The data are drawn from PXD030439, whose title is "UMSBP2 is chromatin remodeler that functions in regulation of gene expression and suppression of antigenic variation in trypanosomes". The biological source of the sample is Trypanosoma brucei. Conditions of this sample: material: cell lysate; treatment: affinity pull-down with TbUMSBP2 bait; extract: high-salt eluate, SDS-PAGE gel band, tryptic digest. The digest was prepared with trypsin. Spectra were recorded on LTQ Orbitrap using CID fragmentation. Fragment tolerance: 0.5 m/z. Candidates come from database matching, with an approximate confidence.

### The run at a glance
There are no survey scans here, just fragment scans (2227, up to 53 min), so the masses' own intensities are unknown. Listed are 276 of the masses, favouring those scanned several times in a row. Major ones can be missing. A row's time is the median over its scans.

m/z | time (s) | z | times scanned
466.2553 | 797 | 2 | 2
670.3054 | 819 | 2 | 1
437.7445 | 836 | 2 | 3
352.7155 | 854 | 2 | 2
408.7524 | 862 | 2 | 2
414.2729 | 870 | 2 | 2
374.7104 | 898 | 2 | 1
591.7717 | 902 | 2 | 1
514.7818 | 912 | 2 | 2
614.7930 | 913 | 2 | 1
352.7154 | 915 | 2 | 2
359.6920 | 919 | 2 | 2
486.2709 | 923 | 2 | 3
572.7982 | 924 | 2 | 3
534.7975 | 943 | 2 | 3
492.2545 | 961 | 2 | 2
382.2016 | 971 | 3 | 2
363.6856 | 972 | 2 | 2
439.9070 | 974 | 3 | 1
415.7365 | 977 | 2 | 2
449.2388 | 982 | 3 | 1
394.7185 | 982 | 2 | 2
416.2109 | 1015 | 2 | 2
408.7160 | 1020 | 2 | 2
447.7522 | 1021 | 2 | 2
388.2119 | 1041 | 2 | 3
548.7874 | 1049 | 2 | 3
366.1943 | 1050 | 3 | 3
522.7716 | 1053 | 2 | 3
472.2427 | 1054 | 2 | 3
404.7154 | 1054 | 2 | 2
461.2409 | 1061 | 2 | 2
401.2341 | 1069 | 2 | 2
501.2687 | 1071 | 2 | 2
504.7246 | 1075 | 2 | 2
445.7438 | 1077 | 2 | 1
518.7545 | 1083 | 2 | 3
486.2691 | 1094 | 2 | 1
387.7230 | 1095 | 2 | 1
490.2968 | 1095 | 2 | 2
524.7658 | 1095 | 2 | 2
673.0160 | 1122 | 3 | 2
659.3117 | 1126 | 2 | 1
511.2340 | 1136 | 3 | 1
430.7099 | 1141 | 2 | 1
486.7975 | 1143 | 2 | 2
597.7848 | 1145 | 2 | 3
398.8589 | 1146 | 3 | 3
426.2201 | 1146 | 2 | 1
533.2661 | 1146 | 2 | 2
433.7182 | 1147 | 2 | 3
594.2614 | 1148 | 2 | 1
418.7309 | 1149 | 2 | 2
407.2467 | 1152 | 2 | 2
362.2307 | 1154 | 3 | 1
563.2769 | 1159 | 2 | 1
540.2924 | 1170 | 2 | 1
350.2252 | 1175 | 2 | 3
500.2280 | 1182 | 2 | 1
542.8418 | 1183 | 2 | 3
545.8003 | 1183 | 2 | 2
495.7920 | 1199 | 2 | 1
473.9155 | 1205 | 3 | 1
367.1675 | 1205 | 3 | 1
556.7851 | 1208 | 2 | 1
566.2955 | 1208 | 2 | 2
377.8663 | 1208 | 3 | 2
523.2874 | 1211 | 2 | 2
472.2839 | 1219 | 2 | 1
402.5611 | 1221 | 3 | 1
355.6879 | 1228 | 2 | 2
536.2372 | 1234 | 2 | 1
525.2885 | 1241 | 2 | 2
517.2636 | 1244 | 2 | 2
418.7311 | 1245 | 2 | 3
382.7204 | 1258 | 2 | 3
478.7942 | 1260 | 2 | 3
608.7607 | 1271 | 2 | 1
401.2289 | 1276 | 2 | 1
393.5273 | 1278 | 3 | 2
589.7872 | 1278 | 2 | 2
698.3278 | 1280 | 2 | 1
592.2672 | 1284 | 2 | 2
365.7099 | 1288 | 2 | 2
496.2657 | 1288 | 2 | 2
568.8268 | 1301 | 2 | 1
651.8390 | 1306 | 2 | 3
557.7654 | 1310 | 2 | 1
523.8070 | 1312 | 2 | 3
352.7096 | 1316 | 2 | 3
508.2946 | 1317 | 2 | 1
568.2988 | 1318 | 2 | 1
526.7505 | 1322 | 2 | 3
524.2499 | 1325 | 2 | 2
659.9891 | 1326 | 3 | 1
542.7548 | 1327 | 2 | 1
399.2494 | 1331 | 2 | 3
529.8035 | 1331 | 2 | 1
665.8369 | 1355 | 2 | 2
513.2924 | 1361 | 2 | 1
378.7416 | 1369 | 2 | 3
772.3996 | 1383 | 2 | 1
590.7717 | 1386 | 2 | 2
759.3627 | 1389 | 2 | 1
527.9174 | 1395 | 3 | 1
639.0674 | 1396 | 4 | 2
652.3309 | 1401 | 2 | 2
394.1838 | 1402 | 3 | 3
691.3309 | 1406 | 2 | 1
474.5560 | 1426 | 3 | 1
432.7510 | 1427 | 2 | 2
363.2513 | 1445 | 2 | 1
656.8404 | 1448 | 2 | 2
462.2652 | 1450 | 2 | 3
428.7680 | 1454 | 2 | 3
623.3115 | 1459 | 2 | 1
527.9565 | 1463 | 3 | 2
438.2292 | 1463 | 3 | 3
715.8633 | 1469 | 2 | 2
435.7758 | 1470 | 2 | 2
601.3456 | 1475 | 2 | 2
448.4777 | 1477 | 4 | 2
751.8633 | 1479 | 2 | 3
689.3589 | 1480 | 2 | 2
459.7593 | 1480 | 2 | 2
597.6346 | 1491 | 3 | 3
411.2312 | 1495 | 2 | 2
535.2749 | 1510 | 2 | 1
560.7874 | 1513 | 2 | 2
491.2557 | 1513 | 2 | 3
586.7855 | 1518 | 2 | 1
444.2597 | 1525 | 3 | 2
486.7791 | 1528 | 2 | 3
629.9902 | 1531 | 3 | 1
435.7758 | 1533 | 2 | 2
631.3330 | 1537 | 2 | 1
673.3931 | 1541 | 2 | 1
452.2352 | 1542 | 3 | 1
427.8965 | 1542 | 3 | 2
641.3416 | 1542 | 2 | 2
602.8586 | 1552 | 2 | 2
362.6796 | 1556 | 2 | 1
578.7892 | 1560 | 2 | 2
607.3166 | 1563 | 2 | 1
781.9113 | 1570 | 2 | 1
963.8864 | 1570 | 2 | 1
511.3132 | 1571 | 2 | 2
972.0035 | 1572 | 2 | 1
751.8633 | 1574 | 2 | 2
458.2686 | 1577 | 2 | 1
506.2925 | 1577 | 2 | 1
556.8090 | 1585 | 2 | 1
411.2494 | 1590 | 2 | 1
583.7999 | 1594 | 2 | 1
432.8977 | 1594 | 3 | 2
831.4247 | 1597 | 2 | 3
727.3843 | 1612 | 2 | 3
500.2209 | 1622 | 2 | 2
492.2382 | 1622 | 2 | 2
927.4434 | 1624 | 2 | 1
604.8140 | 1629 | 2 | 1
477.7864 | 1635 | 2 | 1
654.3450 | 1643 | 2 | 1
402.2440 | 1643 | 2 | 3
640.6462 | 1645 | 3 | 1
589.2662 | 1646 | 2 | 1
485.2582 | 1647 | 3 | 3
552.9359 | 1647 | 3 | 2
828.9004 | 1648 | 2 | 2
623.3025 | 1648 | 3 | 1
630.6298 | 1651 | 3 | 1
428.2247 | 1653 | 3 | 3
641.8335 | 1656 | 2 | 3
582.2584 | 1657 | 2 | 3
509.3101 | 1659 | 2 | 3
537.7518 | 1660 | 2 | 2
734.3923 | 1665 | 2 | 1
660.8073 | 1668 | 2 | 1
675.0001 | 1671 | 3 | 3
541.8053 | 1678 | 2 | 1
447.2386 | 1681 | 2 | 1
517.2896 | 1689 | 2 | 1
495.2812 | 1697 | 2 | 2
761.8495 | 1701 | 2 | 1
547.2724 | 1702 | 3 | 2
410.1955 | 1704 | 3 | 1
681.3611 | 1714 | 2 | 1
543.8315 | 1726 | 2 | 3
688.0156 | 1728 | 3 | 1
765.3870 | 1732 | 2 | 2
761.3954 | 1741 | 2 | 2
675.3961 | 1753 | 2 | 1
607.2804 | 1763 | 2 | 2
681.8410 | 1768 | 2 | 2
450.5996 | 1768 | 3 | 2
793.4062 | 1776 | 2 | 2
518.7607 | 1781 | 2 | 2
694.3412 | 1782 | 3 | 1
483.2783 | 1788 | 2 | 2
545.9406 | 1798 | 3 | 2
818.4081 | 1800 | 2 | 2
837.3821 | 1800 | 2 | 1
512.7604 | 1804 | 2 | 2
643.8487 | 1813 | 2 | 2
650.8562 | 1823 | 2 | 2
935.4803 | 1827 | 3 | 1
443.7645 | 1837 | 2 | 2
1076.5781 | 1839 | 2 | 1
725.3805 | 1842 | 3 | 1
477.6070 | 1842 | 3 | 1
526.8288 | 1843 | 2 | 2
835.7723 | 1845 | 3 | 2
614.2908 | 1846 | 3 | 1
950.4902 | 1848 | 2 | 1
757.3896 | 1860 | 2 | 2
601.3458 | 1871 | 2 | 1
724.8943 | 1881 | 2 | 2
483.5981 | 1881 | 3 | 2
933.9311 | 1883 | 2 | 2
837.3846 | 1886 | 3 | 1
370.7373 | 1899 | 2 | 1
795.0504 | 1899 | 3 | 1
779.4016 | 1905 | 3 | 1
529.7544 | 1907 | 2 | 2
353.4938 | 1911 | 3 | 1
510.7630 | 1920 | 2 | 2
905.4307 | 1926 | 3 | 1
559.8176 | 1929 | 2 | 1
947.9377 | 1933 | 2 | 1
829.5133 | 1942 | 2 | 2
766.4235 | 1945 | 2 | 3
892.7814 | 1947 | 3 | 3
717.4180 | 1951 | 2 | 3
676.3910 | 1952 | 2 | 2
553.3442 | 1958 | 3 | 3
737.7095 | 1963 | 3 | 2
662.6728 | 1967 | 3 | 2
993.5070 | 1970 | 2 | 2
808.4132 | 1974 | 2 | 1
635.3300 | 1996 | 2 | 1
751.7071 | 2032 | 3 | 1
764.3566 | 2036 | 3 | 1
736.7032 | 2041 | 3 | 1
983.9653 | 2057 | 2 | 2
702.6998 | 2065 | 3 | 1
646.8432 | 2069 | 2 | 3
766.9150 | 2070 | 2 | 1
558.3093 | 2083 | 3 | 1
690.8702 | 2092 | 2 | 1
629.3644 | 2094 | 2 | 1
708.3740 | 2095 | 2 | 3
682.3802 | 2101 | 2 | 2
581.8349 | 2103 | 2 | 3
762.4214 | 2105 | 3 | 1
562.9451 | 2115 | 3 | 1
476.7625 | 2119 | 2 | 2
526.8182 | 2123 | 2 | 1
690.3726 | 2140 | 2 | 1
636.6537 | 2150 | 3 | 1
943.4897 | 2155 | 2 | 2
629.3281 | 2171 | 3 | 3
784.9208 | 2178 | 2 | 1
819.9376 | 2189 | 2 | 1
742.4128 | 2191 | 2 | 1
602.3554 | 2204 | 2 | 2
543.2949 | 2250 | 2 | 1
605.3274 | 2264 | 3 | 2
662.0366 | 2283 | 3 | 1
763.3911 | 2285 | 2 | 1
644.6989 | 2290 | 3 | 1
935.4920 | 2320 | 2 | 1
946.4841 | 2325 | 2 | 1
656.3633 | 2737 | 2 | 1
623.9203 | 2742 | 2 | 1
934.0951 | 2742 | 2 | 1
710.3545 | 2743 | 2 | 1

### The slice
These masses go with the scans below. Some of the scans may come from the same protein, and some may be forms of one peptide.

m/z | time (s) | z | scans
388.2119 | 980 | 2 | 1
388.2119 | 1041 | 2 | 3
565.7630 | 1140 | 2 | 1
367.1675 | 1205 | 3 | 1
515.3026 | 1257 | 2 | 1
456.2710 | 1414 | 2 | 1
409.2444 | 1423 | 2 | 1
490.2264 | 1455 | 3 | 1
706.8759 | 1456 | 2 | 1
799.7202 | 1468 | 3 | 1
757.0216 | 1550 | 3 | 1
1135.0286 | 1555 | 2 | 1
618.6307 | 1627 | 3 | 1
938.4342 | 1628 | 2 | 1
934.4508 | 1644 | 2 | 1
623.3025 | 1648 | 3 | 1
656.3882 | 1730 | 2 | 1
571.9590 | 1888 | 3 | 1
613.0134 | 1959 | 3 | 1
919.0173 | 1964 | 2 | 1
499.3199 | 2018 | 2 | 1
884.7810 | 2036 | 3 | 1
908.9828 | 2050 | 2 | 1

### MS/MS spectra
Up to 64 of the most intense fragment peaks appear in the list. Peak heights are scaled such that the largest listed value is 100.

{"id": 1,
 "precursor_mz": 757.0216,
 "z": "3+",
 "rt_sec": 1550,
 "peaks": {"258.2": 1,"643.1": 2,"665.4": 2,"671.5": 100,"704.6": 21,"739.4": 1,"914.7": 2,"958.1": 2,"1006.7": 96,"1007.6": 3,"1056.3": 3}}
Identified fragments:
958.1,y(18)++
1006.7,y(19)++ +P
671.5,y(19)+++
1056.3,y(20)++ +V
704.6,y(20)+++
258.2,b(3)+ +SAV
Proposed sequence: SAVPSGASTGVYEAC(cam)ELRDGDK 60%
From: phosphopyruvate hydratase (Tb10.70.4740, Q38BV6), if the peptide is right

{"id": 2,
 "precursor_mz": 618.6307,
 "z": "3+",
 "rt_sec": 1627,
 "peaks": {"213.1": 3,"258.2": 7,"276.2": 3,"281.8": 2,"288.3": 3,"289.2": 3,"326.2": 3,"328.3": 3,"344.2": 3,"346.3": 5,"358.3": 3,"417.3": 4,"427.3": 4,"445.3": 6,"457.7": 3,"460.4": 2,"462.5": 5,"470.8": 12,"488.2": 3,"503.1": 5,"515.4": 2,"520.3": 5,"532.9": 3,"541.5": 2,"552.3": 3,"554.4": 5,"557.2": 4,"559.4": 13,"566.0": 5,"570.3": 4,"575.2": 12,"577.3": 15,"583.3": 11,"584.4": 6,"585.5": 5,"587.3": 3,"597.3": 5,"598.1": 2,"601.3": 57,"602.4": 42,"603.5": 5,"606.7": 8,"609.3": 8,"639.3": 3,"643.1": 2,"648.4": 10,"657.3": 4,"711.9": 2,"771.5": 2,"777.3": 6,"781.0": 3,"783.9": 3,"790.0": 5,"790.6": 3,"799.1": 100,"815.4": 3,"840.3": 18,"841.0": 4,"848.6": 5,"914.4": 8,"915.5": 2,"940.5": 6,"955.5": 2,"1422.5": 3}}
Identified fragments:
288.3,y(2)+ +LR
417.3,y(3)+ +E
577.3,y(4)+ +C(cam)
648.4,y(5)+ +A
777.3,y(6)+ +E
940.5,y(7)+ +Y
470.8,y(7)++
520.3,y(8)++ +V
643.1,y(11)++ +STG
799.1,y(15)++
848.6,y(16)++ +V
258.2,b(3)+ +SAV
570.3,b(7)+
657.3,b(8)+ +S
815.4,b(10)+ +TG
914.4,b(11)+ +V
457.7,b(11)++
783.9,b(16)++
840.3,b(17)++ +L
559.4,y(4)-H2O+
552.3,b(7)-H2O+
915.5,b(11)+ 13C
Proposed sequence: SAVPSGASTGVYEAC(cam)ELR 99%
From: phosphopyruvate hydratase (Tb10.70.4740, Q38BV6)

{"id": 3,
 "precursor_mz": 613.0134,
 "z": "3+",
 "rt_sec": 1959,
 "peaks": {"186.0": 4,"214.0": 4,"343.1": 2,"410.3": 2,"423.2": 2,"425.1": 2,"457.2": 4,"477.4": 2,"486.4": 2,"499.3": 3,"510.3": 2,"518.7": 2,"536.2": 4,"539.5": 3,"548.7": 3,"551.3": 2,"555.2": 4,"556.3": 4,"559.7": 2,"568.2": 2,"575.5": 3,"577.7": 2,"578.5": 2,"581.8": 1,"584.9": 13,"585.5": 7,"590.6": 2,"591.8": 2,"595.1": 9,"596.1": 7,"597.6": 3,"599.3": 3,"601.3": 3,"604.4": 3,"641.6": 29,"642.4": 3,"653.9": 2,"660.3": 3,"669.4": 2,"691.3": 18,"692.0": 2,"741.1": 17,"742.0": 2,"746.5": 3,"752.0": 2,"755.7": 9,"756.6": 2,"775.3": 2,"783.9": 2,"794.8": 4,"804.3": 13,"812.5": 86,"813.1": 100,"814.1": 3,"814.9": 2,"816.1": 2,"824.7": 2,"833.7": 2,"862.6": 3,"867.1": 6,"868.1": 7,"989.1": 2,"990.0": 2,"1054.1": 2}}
Identified fragments:
660.3,y(5)+
584.9,y(11)++
641.6,y(12)++ +I
691.3,y(13)++ +V
755.7,y(14)++ +E
812.5,y(15)++ +N
457.2,b(4)+
804.3,y(15)-NH3++
Proposed sequence: NVNEVIGPALIGRDELK 90%
From: phosphopyruvate hydratase (Tb10.70.4740, Q38BV6)

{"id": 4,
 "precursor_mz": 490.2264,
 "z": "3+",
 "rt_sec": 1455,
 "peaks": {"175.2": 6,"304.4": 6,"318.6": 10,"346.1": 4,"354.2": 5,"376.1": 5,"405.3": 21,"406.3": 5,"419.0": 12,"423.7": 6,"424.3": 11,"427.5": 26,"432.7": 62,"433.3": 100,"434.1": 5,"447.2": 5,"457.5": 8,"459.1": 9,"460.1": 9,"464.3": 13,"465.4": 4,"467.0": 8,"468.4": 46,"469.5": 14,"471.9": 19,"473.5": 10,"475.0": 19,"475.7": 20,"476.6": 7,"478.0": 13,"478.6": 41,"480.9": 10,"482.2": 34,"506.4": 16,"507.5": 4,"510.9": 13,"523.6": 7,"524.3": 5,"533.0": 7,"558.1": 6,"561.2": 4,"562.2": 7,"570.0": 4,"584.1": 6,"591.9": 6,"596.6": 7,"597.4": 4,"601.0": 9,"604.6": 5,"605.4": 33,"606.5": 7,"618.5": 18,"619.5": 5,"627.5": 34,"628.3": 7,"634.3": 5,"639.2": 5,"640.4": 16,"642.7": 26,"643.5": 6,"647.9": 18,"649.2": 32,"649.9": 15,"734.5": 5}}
Identified fragments:
175.2,y(1)+ +R
405.3,y(3)+ +TE
506.4,y(4)+ +T
605.4,y(5)+ +V
734.5,y(6)+ +E
601.0,y(10)++
649.2,y(11)++ +P
318.6,b(6)++
432.7,b(8)++ +VE
482.2,b(9)++ +V
647.9,b(12)++ +TTE
473.5,b(9)-H2O++
406.3,y(3)+ 13C
507.5,y(4)+ 13C
606.5,y(5)+ 13C
Proposed sequence: GNPTVEVEVTTER, carrying a calcium ion in place of two protons (+37.947 Da) at an undetermined site 90%
From: phosphopyruvate hydratase (Tb10.70.4740, Q38BV6)

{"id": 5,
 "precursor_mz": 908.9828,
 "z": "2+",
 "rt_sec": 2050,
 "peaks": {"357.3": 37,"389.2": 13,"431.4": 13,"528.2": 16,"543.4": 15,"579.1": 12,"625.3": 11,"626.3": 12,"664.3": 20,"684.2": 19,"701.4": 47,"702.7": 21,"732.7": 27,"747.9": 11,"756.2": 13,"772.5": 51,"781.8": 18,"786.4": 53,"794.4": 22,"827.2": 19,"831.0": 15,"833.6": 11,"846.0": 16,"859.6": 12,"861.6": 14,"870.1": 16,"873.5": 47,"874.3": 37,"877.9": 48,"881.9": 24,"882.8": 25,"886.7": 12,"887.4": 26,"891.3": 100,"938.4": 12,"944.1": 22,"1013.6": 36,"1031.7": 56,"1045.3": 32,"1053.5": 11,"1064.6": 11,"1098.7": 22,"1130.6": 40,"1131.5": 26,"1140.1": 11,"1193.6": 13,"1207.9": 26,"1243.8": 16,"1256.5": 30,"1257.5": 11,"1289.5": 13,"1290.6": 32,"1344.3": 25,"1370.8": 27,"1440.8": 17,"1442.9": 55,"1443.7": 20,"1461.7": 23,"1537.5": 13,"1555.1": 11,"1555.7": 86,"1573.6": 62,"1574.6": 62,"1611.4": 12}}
Identified fragments:
357.3,y(3)+ +LPK
543.4,y(5)+ +SV
701.4,y(7)+ +GT
772.5,y(8)+ +A
1031.7,y(11)+ +SAT
1130.6,y(12)+ +V
1243.8,y(13)+ +L
786.4,b(7)+
1045.3,b(10)+ +SAT
1573.6,b(16)+
626.3,y(6)-H2O+
1555.7,b(16)-H2O+
873.5,y(9)+ or b(8)+
1131.5,y(12)+ 13C
1574.6,b(16)+ 13C
Proposed sequence: ANC(cam)LDLVSATAGTSVLPK 99%
From: Uncharacterized protein (Tb11.02.0980, Q386G2)

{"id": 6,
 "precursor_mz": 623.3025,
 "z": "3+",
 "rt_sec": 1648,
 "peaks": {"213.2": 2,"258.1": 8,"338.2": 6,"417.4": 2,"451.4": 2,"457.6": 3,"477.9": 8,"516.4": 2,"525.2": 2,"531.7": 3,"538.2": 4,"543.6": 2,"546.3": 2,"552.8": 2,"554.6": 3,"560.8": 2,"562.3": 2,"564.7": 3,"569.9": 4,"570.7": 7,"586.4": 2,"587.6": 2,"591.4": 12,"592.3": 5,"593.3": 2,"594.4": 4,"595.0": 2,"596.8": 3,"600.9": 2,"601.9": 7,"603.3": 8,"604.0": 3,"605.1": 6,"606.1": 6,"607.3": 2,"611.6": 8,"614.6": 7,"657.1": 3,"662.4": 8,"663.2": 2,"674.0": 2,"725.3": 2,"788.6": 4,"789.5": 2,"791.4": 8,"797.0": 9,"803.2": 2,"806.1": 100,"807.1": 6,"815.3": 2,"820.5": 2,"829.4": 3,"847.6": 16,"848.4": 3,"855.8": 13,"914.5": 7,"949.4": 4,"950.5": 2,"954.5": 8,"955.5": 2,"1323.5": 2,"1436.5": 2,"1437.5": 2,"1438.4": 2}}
Relative to scan 2, this peptide measures about 14.02 Da heavier. The peaks in common include scan 2's b(3)+, b(10)+, b(11)+ and y(3)+. Moved by the same mass, divided by the ion's charge: scan 2's b(17)++ to 847.6, y(4)+ to 591.4, y(5)+ to 662.4, y(6)+ to 791.4, y(7)+ to 954.5.
Identified fragments:
417.4,y(3)+ +ELR
591.4,y(4)+ +C(pam)
662.4,y(5)+ +A
791.4,y(6)+ +E
954.5,y(7)+ +Y
477.9,y(7)++
806.1,y(15)++
855.8,y(16)++ +V
258.1,b(3)+ +SAV
815.3,b(10)+
914.5,b(11)+ +V
847.6,b(17)++
797.0,y(15)-H2O++
592.3,y(4)+ 13C
955.5,y(7)+ 13C
Proposed sequence: SAVPSGASTGVYEAC(pam)ELR 90%
From: phosphopyruvate hydratase (Tb10.70.4740, Q38BV6)

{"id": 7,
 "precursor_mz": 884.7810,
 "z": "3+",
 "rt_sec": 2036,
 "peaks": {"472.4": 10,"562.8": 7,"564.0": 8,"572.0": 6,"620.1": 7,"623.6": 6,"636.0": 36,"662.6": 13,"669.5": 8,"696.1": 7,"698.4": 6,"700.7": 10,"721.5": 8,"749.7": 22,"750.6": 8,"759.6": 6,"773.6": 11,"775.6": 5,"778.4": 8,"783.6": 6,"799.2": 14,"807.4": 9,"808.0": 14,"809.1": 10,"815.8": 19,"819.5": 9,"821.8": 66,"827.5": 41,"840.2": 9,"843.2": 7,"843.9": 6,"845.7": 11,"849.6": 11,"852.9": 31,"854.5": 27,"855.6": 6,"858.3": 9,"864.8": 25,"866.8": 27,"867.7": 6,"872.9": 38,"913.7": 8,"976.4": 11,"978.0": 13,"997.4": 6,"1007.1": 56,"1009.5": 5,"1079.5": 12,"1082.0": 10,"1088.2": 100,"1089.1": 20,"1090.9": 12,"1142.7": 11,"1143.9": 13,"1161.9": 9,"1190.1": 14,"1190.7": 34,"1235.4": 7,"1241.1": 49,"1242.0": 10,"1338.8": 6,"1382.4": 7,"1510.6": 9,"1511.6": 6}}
Identified fragments:
472.4,y(4)+
1142.7,y(11)+
572.0,y(11)++
636.0,y(12)++ +K
700.7,y(13)++ +E
749.7,y(14)++ +V
807.4,y(15)++ +D
913.7,y(17)++ +VL
978.0,y(18)++ +E
1088.2,y(20)++ +YG
1161.9,y(21)++ +F
1190.1,y(22)++ +G
1241.1,y(23)++ +T
698.4,b(7)+
1510.6,b(14)+
840.2,b(16)++ +PA
1090.9,b(21)++
669.5,y(6)-H2O+
1082.0,b(21)-H2O++
827.5,b(8)+ or y(23)+++
1511.6,b(14)+ 13C
Proposed sequence: TATGFYGEVLDVEKPAEASNTPSLR 99%
From: Uncharacterized protein (Tb11.02.0980, Q386G2)

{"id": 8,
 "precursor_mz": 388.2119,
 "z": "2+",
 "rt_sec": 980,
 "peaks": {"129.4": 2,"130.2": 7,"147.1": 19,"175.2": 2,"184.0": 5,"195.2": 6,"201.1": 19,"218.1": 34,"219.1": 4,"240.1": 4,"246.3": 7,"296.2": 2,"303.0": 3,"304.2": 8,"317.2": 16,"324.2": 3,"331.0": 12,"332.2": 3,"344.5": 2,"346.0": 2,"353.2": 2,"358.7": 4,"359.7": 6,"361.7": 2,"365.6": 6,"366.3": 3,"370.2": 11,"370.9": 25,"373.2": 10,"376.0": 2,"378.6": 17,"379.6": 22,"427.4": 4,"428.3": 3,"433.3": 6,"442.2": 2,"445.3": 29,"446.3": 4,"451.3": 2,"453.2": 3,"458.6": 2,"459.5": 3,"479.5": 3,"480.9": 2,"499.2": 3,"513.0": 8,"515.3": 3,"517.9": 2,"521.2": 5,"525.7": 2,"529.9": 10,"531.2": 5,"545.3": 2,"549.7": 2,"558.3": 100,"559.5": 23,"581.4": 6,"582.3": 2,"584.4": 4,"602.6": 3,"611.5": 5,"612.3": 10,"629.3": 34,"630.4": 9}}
Identified fragments:
147.1,y(1)+ +K
246.3,y(2)+ +V
317.2,y(3)+ +A
445.3,y(4)+ +Q
558.3,y(5)+ +L
218.1,b(2)+ +GC(cam)
331.0,b(3)+ +L
629.3,b(6)+ +QAV
201.1,b(2)-NH3+
442.2,b(4)-NH3+
612.3,b(6)-NH3+
446.3,y(4)+ 13C
559.5,y(5)+ 13C
630.4,b(6)+ 13C
Proposed sequence: GC(cam)LQAVK 99%
From: phosphopyruvate hydratase (Tb10.70.4740, Q38BV6)

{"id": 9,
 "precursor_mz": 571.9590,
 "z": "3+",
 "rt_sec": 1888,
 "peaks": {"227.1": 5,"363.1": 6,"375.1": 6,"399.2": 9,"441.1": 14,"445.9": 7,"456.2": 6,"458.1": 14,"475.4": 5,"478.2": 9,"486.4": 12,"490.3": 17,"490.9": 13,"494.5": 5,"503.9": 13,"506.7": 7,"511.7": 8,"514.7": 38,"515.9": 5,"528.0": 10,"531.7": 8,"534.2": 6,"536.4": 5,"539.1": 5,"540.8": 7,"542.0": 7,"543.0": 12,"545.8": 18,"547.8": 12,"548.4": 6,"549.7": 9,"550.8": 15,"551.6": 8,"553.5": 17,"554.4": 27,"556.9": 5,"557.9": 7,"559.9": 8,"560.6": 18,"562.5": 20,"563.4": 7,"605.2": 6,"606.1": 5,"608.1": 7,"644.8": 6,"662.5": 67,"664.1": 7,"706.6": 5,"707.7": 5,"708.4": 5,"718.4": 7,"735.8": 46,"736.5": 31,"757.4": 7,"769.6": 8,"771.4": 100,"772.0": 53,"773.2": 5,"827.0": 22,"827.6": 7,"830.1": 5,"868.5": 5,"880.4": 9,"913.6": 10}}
Identified fragments:
399.2,y(3)+ +SHR
486.4,y(4)+ +S
880.4,y(8)+
441.1,y(8)++
490.3,y(9)++ +V
547.8,y(10)++ +D
662.5,y(12)++ +ND
735.8,y(13)++ +F
771.4,y(14)++ +A
514.7,y(14)+++
Proposed sequence: ATAFNDDVPALISSHR 99%
From: Uncharacterized protein (Tb11.02.0980, Q386G2)

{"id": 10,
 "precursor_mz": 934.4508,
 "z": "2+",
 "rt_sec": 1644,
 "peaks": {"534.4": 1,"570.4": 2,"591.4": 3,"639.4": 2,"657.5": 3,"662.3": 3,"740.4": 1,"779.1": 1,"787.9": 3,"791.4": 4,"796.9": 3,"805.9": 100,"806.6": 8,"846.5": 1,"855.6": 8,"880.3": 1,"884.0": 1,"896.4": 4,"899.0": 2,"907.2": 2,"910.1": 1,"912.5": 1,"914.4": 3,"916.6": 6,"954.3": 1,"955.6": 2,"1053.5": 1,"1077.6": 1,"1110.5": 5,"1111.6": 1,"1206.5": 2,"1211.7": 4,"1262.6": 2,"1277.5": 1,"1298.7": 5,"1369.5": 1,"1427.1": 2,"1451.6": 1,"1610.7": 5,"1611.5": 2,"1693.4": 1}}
Same neutral mass as scan 6, at another charge and at about the same time. Recurring here: that scan's b(11)+, y(4)+, y(5)+, y(6)+, y(15)++ and y(16)++.
Identified fragments:
591.4,y(4)+
662.3,y(5)+ +A
791.4,y(6)+ +E
1110.5,y(9)+ +GVY
1211.7,y(10)+ +T
1298.7,y(11)+ +S
1610.7,y(15)+
805.9,y(15)++
855.6,y(16)++ +V
570.4,b(7)+
657.5,b(8)+ +S
914.4,b(11)+ +TGV
1077.6,b(12)+ +Y
1206.5,b(13)+ +E
796.9,y(15)-H2O++
896.4,b(11)-H2O+
1111.6,y(9)+ 13C
Proposed sequence: SAVPSGASTGVYEAC(pam)ELR 90%
From: phosphopyruvate hydratase (Tb10.70.4740, Q38BV6)

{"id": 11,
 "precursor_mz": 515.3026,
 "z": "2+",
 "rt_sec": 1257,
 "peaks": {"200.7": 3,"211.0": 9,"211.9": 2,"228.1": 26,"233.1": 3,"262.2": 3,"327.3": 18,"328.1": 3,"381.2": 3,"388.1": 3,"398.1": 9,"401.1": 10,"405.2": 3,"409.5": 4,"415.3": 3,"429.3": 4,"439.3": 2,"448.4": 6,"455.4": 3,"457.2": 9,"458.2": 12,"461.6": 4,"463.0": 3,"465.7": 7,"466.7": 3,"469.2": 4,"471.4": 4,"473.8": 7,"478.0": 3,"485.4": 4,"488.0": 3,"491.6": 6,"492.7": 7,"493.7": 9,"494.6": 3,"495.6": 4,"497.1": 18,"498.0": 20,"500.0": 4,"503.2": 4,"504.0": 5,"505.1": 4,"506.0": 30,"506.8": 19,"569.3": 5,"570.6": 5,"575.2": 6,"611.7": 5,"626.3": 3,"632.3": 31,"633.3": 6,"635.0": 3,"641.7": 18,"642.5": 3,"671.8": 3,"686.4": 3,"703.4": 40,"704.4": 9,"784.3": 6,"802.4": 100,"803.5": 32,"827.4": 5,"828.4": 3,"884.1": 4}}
Identified fragments:
632.3,y(6)+
703.4,y(7)+ +A
802.4,y(8)+ +V
228.1,b(2)+ +VQ
398.1,b(4)+ +VA
686.4,y(7)-NH3+
211.0,b(2)-NH3+
381.2,b(4)-NH3+
327.3,b(3)+ or y(3)-H2O+
506.0,parent-H2O++
633.3,y(6)+ 13C
704.4,y(7)+ 13C
803.5,y(8)+ 13C
Proposed sequence: VQVAGTEVVK 99%
From: malate dehydrogenase (Tb10.61.0980, Q387X2)

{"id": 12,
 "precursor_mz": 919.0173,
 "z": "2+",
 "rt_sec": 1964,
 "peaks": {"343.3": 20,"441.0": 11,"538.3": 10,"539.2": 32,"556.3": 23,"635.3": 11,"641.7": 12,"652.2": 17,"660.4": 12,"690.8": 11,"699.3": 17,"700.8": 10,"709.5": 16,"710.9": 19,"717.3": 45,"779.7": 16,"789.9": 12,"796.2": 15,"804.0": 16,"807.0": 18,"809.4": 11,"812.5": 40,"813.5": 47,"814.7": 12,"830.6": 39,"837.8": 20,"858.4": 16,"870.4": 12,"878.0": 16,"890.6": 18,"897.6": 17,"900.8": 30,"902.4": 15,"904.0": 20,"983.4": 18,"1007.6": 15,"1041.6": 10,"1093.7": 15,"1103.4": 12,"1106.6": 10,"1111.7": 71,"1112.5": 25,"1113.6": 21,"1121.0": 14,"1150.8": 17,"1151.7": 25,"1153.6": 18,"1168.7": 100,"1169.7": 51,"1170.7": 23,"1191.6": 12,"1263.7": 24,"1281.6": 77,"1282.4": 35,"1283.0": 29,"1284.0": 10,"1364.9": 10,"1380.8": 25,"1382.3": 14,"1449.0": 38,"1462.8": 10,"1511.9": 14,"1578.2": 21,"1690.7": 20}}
The same neutral mass as scan 3, in a different charge state and at about the same time. Recurring here: that scan's y(5)+, y(12)++ and y(15)++.
Identified fragments:
660.4,y(5)+
717.3,y(6)+ +G
830.6,y(7)+ +I
1111.7,y(10)+ +PAL
1168.7,y(11)+ +G
1281.6,y(12)+ +I
641.7,y(12)++
1380.8,y(13)+ +V
812.5,y(15)++ +NE
556.3,b(5)+
1007.6,b(10)+
1449.0,b(14)+
1690.7,b(16)+ +EL
699.3,y(6)-H2O+
813.5,y(7)-NH3+
1093.7,y(10)-H2O+
1150.8,y(11)-H2O+
1151.7,y(11)-NH3+
1263.7,y(12)-H2O+
538.3,b(5)-H2O+
539.2,b(5)-NH3+
652.2,b(6)-NH3+
709.5,b(7)-NH3+
1112.5,y(10)+ 13C
1169.7,y(11)+ 13C
1282.4,y(12)+ 13C
Proposed sequence: NVNEVIGPALIGRDELK 99%
From: phosphopyruvate hydratase (Tb10.70.4740, Q38BV6)

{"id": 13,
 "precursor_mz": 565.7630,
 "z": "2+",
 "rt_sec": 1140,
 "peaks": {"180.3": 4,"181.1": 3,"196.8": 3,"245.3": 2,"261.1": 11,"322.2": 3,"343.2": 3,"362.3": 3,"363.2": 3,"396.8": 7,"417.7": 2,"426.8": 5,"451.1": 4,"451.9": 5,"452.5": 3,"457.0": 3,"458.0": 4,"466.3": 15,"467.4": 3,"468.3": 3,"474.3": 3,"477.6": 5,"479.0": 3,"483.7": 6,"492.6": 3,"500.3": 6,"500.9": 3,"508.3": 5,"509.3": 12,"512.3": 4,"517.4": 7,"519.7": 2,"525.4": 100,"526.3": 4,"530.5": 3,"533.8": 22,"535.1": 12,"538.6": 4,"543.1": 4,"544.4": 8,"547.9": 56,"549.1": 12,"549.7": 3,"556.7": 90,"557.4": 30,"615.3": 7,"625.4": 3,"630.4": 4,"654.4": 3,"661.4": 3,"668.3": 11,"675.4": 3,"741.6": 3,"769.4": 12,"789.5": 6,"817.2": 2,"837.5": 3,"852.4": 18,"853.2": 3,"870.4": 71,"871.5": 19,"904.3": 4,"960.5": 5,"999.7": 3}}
Identified fragments:
322.2,y(2)+ +FR
466.3,y(4)+ +GS
668.3,y(6)+ +SD
769.4,y(7)+ +T
870.4,y(8)+ +T
509.3,y(9)++ +M(ox)
261.1,b(2)+ +IM(ox)
362.3,b(3)+ +T
852.4,y(8)-H2O+
556.7,parent-H2O++
467.4,y(4)+ 13C
853.2,y(8)-H2O+ 13C
871.5,y(8)+ 13C
Proposed sequence: IM(ox)TTSDGSFR 98%
From: Glycerol-3-phosphate dehydrogenase [NAD(+)], glycosomal (GPD, P90593)

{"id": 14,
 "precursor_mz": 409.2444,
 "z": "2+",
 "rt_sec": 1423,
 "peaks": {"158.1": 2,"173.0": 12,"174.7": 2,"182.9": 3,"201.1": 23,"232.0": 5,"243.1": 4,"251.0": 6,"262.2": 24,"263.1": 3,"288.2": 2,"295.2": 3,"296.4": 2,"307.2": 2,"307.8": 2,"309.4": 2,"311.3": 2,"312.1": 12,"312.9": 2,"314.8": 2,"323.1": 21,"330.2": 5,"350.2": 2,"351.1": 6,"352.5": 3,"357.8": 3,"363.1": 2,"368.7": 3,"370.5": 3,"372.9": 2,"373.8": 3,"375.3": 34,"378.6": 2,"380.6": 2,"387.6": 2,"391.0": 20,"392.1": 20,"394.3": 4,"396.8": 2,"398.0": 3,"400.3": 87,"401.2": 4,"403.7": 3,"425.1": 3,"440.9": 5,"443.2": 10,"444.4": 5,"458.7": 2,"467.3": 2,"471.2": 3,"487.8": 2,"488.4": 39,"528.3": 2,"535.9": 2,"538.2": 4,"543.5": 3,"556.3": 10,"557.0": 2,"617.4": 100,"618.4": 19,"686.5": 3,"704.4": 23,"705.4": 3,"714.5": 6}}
Identified fragments:
262.2,y(2)+ +SR
375.3,y(3)+ +L
488.4,y(4)+ +L
617.4,y(5)+ +E
704.4,y(6)+ +S
201.1,b(2)+ +LS
330.2,b(3)+ +E
443.2,b(4)+ +L
556.3,b(5)+ +L
158.1,y(1)-NH3+
312.1,b(3)-H2O+
173.0,a(2)+
400.3,parent-H2O++
618.4,y(5)+ 13C
705.4,y(6)+ 13C
Proposed sequence: LSELLSR 90%

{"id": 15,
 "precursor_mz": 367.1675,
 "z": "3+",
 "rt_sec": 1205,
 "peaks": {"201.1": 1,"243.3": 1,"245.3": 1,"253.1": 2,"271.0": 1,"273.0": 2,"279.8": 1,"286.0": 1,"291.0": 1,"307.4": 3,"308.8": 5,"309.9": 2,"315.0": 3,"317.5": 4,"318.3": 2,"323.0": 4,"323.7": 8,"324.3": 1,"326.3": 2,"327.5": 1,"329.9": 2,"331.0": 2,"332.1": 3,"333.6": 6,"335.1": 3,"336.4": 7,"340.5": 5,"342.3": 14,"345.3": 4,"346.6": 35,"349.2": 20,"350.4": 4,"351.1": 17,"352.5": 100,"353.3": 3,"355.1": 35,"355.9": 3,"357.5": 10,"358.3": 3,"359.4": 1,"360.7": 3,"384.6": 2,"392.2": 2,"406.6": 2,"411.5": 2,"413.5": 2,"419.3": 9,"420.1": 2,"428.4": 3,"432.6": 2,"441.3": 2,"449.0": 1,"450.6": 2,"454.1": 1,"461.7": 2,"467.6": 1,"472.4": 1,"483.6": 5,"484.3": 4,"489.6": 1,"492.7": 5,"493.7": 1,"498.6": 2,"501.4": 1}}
Identified fragments: no assignments
Proposed sequence: no peptide assigned

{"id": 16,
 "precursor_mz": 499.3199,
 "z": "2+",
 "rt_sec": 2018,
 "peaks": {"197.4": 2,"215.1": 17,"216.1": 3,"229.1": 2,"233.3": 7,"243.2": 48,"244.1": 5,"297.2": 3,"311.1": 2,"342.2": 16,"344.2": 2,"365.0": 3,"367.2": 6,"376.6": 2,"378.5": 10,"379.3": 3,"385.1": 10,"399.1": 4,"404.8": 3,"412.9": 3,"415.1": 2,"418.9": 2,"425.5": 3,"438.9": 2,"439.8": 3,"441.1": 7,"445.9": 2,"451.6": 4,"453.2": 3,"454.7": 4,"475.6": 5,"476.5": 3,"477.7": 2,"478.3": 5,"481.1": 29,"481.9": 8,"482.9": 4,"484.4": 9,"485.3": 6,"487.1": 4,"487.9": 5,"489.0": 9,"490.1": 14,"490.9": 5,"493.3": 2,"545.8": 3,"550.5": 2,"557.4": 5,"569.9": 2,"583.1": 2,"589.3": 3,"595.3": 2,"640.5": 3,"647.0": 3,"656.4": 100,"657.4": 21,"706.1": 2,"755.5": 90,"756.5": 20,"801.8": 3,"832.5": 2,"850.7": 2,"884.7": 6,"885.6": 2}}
Identified fragments:
656.4,y(6)+
755.5,y(7)+ +V
378.5,y(7)++
884.7,y(8)+ +E
243.2,b(2)+ +IE
342.2,b(3)+ +V
215.1,a(2)+
490.1,parent-H2O++
657.4,y(6)+ 13C
756.5,y(7)+ 13C
885.6,y(8)+ 13C
Proposed sequence: IEVPLISVK 90%
From: Uncharacterized protein (Tb11.02.0980, Q386G2)

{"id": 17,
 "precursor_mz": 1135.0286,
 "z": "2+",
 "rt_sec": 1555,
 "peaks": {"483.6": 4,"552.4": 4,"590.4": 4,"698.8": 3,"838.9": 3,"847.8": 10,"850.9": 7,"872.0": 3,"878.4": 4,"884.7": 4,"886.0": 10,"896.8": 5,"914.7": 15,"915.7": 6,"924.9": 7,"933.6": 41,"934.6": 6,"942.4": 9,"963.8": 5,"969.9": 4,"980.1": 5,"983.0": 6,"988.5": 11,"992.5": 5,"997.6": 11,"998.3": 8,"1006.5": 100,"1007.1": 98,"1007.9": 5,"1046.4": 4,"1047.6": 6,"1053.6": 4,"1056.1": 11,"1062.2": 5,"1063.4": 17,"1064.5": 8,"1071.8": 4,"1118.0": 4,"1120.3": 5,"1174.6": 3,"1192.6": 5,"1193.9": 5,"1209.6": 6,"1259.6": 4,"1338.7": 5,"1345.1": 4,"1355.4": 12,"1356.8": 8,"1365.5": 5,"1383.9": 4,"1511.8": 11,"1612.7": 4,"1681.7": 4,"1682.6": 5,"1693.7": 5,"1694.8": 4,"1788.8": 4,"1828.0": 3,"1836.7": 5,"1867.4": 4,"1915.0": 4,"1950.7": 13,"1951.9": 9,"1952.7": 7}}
Compared with scan 2, this peptide measures about 415.17 Da heavier. Moved by the same mass, divided by the ion's charge: scan 2's y(4)+ to 992.5 (y(8)+ here), y(5)+ to 1063.4 (y(9)+ here), y(6)+ to 1192.6 (y(10)+ here), y(7)+ to 1355.4 (y(11)+ here), y(15)++ to 1006.5 (y(19)++ here).
Identified fragments:
590.4,y(5)+
992.5,y(8)+ +C(cam)EL
1063.4,y(9)+ +A
1192.6,y(10)+ +E
1355.4,y(11)+ +Y
1511.8,y(13)+ +GV
1612.7,y(14)+ +T
886.0,y(16)++ +AS
914.7,y(17)++ +G
1006.5,y(19)++ +PS
1056.1,y(20)++ +V
1950.7,b(19)+
1046.4,y(9)-NH3+
1681.7,y(15)-H2O+
1682.6,y(15)-NH3+
997.6,y(19)-H2O++
1259.6,b(14)-H2O+
1064.5,y(9)+ 13C
Proposed sequence: SAVPSGASTGVYEAC(cam)ELRDGDK 99%
From: phosphopyruvate hydratase (Tb10.70.4740, Q38BV6)

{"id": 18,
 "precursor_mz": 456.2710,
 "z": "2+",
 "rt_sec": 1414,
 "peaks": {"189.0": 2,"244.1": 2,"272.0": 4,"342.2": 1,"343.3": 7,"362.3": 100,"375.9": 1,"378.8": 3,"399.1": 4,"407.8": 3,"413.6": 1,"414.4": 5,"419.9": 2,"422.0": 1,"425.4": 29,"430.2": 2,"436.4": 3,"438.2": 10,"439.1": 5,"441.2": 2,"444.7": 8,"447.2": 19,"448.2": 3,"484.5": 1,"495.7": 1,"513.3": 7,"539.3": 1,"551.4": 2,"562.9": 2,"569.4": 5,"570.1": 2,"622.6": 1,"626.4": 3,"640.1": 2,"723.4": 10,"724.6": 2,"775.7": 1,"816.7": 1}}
Identified fragments:
272.0,y(2)+ +PR
343.3,y(3)+ +A
513.3,y(5)+ +GL
626.4,y(6)+ +I
723.4,y(7)+ +P
362.3,y(7)++
189.0,b(2)+ +TS
399.1,b(4)+ +PI
569.4,b(6)+ +GL
438.2,b(5)-H2O+
551.4,b(6)-H2O+
447.2,parent-H2O++
724.6,y(7)+ 13C
Proposed sequence: TSPIGLAPR 99%
From: Uncharacterized protein (Tb11.02.0980, Q386G2)

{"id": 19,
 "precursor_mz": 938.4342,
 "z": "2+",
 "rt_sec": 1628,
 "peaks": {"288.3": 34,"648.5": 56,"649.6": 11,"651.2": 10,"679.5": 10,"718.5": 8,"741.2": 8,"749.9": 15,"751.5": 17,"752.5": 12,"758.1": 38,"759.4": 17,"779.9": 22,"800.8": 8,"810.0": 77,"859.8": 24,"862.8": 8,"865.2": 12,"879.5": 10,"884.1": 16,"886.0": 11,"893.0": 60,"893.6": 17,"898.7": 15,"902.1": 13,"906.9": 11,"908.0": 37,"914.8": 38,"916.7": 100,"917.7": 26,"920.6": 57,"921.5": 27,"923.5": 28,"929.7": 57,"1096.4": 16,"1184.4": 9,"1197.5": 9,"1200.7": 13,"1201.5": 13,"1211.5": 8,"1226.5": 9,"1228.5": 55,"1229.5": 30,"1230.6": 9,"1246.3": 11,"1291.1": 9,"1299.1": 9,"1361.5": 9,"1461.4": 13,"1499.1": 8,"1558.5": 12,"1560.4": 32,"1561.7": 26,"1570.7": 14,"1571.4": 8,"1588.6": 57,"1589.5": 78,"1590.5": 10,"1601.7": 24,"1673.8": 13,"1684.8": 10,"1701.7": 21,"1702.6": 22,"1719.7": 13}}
Identified fragments: no assignments
Proposed sequence: not identified

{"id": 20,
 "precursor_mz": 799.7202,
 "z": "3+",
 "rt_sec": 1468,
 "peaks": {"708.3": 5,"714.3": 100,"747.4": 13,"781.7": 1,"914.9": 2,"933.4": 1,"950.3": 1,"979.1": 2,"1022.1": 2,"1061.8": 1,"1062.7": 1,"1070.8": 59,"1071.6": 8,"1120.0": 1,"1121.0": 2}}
Identified fragments:
1022.1,y(19)++
1070.8,y(20)++ +P
714.3,y(20)+++
747.4,y(21)+++ +V
Proposed sequence: SAVPSGASTGVYEAC(cam)ELRDGDKK 90%
From: phosphopyruvate hydratase (Tb10.70.4740, Q38BV6)

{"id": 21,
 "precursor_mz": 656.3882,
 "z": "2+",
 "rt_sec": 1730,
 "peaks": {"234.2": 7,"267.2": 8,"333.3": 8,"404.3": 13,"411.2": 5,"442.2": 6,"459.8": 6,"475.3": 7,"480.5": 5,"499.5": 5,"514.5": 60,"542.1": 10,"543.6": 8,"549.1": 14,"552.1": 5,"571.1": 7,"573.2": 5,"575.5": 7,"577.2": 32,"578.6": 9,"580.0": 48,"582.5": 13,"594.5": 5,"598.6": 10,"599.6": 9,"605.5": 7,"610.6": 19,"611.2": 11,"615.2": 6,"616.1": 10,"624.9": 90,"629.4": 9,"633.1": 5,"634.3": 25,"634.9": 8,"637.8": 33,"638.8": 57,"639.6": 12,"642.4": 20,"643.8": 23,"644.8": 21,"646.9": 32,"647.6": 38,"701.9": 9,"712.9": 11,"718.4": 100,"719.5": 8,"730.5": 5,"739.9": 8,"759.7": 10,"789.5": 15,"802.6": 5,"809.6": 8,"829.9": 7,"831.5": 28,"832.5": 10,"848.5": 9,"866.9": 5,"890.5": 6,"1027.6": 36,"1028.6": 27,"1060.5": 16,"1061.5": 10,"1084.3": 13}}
Identified fragments:
234.2,y(2)+ +SK
333.3,y(3)+ +V
404.3,y(4)+ +A
475.3,y(5)+ +A
718.4,y(8)+ +GSV
831.5,y(9)+ +L
1027.6,y(11)+ +PV
514.5,y(11)++
594.5,b(6)+
267.2,b(3)-H2O+
634.3,b(7)-NH3+
890.5,b(10)-H2O+
647.6,parent-H2O++
719.5,y(8)+ 13C
832.5,y(9)+ 13C
1028.6,y(11)+ 13C
Proposed sequence: LNGPVLGSVAAVSK 99%
From: Uncharacterized protein (Tb11.02.0980, Q386G2)

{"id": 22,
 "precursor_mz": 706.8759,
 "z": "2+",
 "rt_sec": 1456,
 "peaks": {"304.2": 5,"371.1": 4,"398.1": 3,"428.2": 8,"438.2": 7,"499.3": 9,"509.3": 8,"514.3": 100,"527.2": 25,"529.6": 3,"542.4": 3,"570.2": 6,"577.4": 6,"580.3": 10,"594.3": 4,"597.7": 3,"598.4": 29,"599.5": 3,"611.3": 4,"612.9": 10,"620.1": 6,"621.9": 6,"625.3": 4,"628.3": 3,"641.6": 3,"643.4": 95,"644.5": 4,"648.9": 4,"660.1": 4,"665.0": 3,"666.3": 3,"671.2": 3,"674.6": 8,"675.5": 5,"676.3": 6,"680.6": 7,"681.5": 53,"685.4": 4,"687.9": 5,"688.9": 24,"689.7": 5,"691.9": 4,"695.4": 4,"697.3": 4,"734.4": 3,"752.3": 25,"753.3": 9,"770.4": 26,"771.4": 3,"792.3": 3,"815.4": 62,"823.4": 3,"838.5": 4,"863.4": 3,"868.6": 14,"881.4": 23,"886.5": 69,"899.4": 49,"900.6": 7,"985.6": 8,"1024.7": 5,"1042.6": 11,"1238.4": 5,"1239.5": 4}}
Identified fragments:
304.2,y(2)+ +ER
514.3,y(4)+ +PL
643.4,y(5)+ +E
815.4,y(7)+ +TA
886.5,y(8)+ +A
985.6,y(9)+ +V
1042.6,y(10)+ +G
621.9,y(12)++ +AE
371.1,b(4)+
428.2,b(5)+ +G
527.2,b(6)+ +V
598.4,b(7)+ +A
770.4,b(9)+ +TA
899.4,b(10)+ +E
625.3,y(5)-H2O+
697.3,y(6)-NH3+
868.6,y(8)-H2O+
612.9,y(12)-H2O++
509.3,b(6)-H2O+
580.3,b(7)-H2O+
681.5,b(8)-H2O+
752.3,b(9)-H2O+
881.4,b(10)-H2O+
499.3,a(6)+
599.5,b(7)+ 13C
644.5,y(5)+ 13C
753.3,b(9)-H2O+ 13C
771.4,b(9)+ 13C
Proposed sequence: AVAEGVATAEPLER 99%
From: Glycerol-3-phosphate dehydrogenase [NAD(+)], glycosomal (GPD, P90593)

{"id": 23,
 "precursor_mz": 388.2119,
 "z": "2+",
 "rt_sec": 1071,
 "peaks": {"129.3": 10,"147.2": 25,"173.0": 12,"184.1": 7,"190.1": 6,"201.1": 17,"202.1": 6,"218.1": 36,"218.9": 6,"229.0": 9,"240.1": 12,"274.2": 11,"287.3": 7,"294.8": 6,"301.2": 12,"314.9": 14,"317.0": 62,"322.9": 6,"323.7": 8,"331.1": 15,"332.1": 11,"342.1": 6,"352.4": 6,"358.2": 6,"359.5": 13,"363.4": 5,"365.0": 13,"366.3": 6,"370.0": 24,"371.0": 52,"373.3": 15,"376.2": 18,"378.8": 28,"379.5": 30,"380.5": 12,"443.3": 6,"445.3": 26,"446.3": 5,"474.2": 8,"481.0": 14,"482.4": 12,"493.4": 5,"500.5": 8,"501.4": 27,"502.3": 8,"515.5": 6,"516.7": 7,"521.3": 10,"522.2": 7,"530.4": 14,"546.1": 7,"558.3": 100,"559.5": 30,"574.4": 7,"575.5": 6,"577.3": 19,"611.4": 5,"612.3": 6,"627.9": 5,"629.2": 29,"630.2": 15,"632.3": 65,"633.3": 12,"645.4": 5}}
Same precursor as scan 8, but 2 min later. The peaks in common include that scan's b(2)+, b(3)+, y(1)+, y(4)+ and y(5)+.
Identified fragments:
147.2,y(1)+ +K
445.3,y(4)+ +QAV
558.3,y(5)+ +L
218.1,b(2)+ +GC(cam)
331.1,b(3)+ +L
611.4,b(6)-H2O+
612.3,b(6)-NH3+
190.1,a(2)+
446.3,y(4)+ 13C
559.5,y(5)+ 13C
Proposed sequence: GC(cam)LQAVK 99%
From: phosphopyruvate hydratase (Tb10.70.4740, Q38BV6)

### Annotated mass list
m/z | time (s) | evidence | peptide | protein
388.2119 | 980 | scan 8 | GC(cam)LQAVK | phosphopyruvate hydratase (Q38BV6)
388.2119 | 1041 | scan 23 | GC(cam)LQAVK | phosphopyruvate hydratase (Q38BV6)
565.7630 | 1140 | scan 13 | IM(ox)TTSDGSFR | GPD
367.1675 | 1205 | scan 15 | no label | -
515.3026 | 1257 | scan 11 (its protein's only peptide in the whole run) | VQVAGTEVVK | malate dehydrogenase (Q387X2) (rests on one peptide)
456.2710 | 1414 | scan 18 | TSPIGLAPR | Uncharacterized protein (Q386G2)
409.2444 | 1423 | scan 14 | LSELLSR | -
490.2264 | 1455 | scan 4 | GNPTVEVEVTTER with a calcium ion in place of two protons (+37.947 Da); the site is not settled | phosphopyruvate hydratase (Q38BV6)
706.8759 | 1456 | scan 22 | AVAEGVATAEPLER | GPD
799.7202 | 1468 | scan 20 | SAVPSGASTGVYEAC(cam)ELRDGDKK | phosphopyruvate hydratase (Q38BV6)
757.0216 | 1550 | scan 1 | SAVPSGASTGVYEAC(cam)ELRDGDK (uncertain) | phosphopyruvate hydratase (Q38BV6), if the peptide is right
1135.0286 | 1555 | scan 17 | SAVPSGASTGVYEAC(cam)ELRDGDK | phosphopyruvate hydratase (Q38BV6)
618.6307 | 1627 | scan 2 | SAVPSGASTGVYEAC(cam)ELR | phosphopyruvate hydratase (Q38BV6)
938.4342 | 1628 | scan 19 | no label | -
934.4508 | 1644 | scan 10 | SAVPSGASTGVYEAC(pam)ELR | phosphopyruvate hydratase (Q38BV6)
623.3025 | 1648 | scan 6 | SAVPSGASTGVYEAC(pam)ELR | phosphopyruvate hydratase (Q38BV6)
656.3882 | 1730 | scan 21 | LNGPVLGSVAAVSK | Uncharacterized protein (Q386G2)
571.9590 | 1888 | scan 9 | ATAFNDDVPALISSHR | Uncharacterized protein (Q386G2)
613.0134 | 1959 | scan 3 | NVNEVIGPALIGRDELK | phosphopyruvate hydratase (Q38BV6)
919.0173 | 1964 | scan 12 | NVNEVIGPALIGRDELK | phosphopyruvate hydratase (Q38BV6)
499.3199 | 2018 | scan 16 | IEVPLISVK | Uncharacterized protein (Q386G2)
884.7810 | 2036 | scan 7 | TATGFYGEVLDVEKPAEASNTPSLR | Uncharacterized protein (Q386G2)
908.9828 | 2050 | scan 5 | ANC(cam)LDLVSATAGTSVLPK | Uncharacterized protein (Q386G2)

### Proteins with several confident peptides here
- Scans 2, 3, 4, 6, 8, 10, 12, 17, 20 and 23: 6 peptides of phosphopyruvate hydratase (Tb10.70.4740, Q38BV6). These scans cover residues 16-28, 33-55 and 61-84 of its 429 residues. Scan 1 may belong here too.
- Scans 5, 7, 9, 16, 18 and 21: 6 peptides of Uncharacterized protein (Tb11.02.0980, Q386G2). These scans cover residues 18-42, 152-160, 183-200, 317-330 and 350-374 of its 798 residues.
- Scans 13 and 22: 2 peptides of Glycerol-3-phosphate dehydrogenase [NAD(+)], glycosomal (GPD, P90593). These scans cover residues 177-186 and 290-303 of its 354 residues.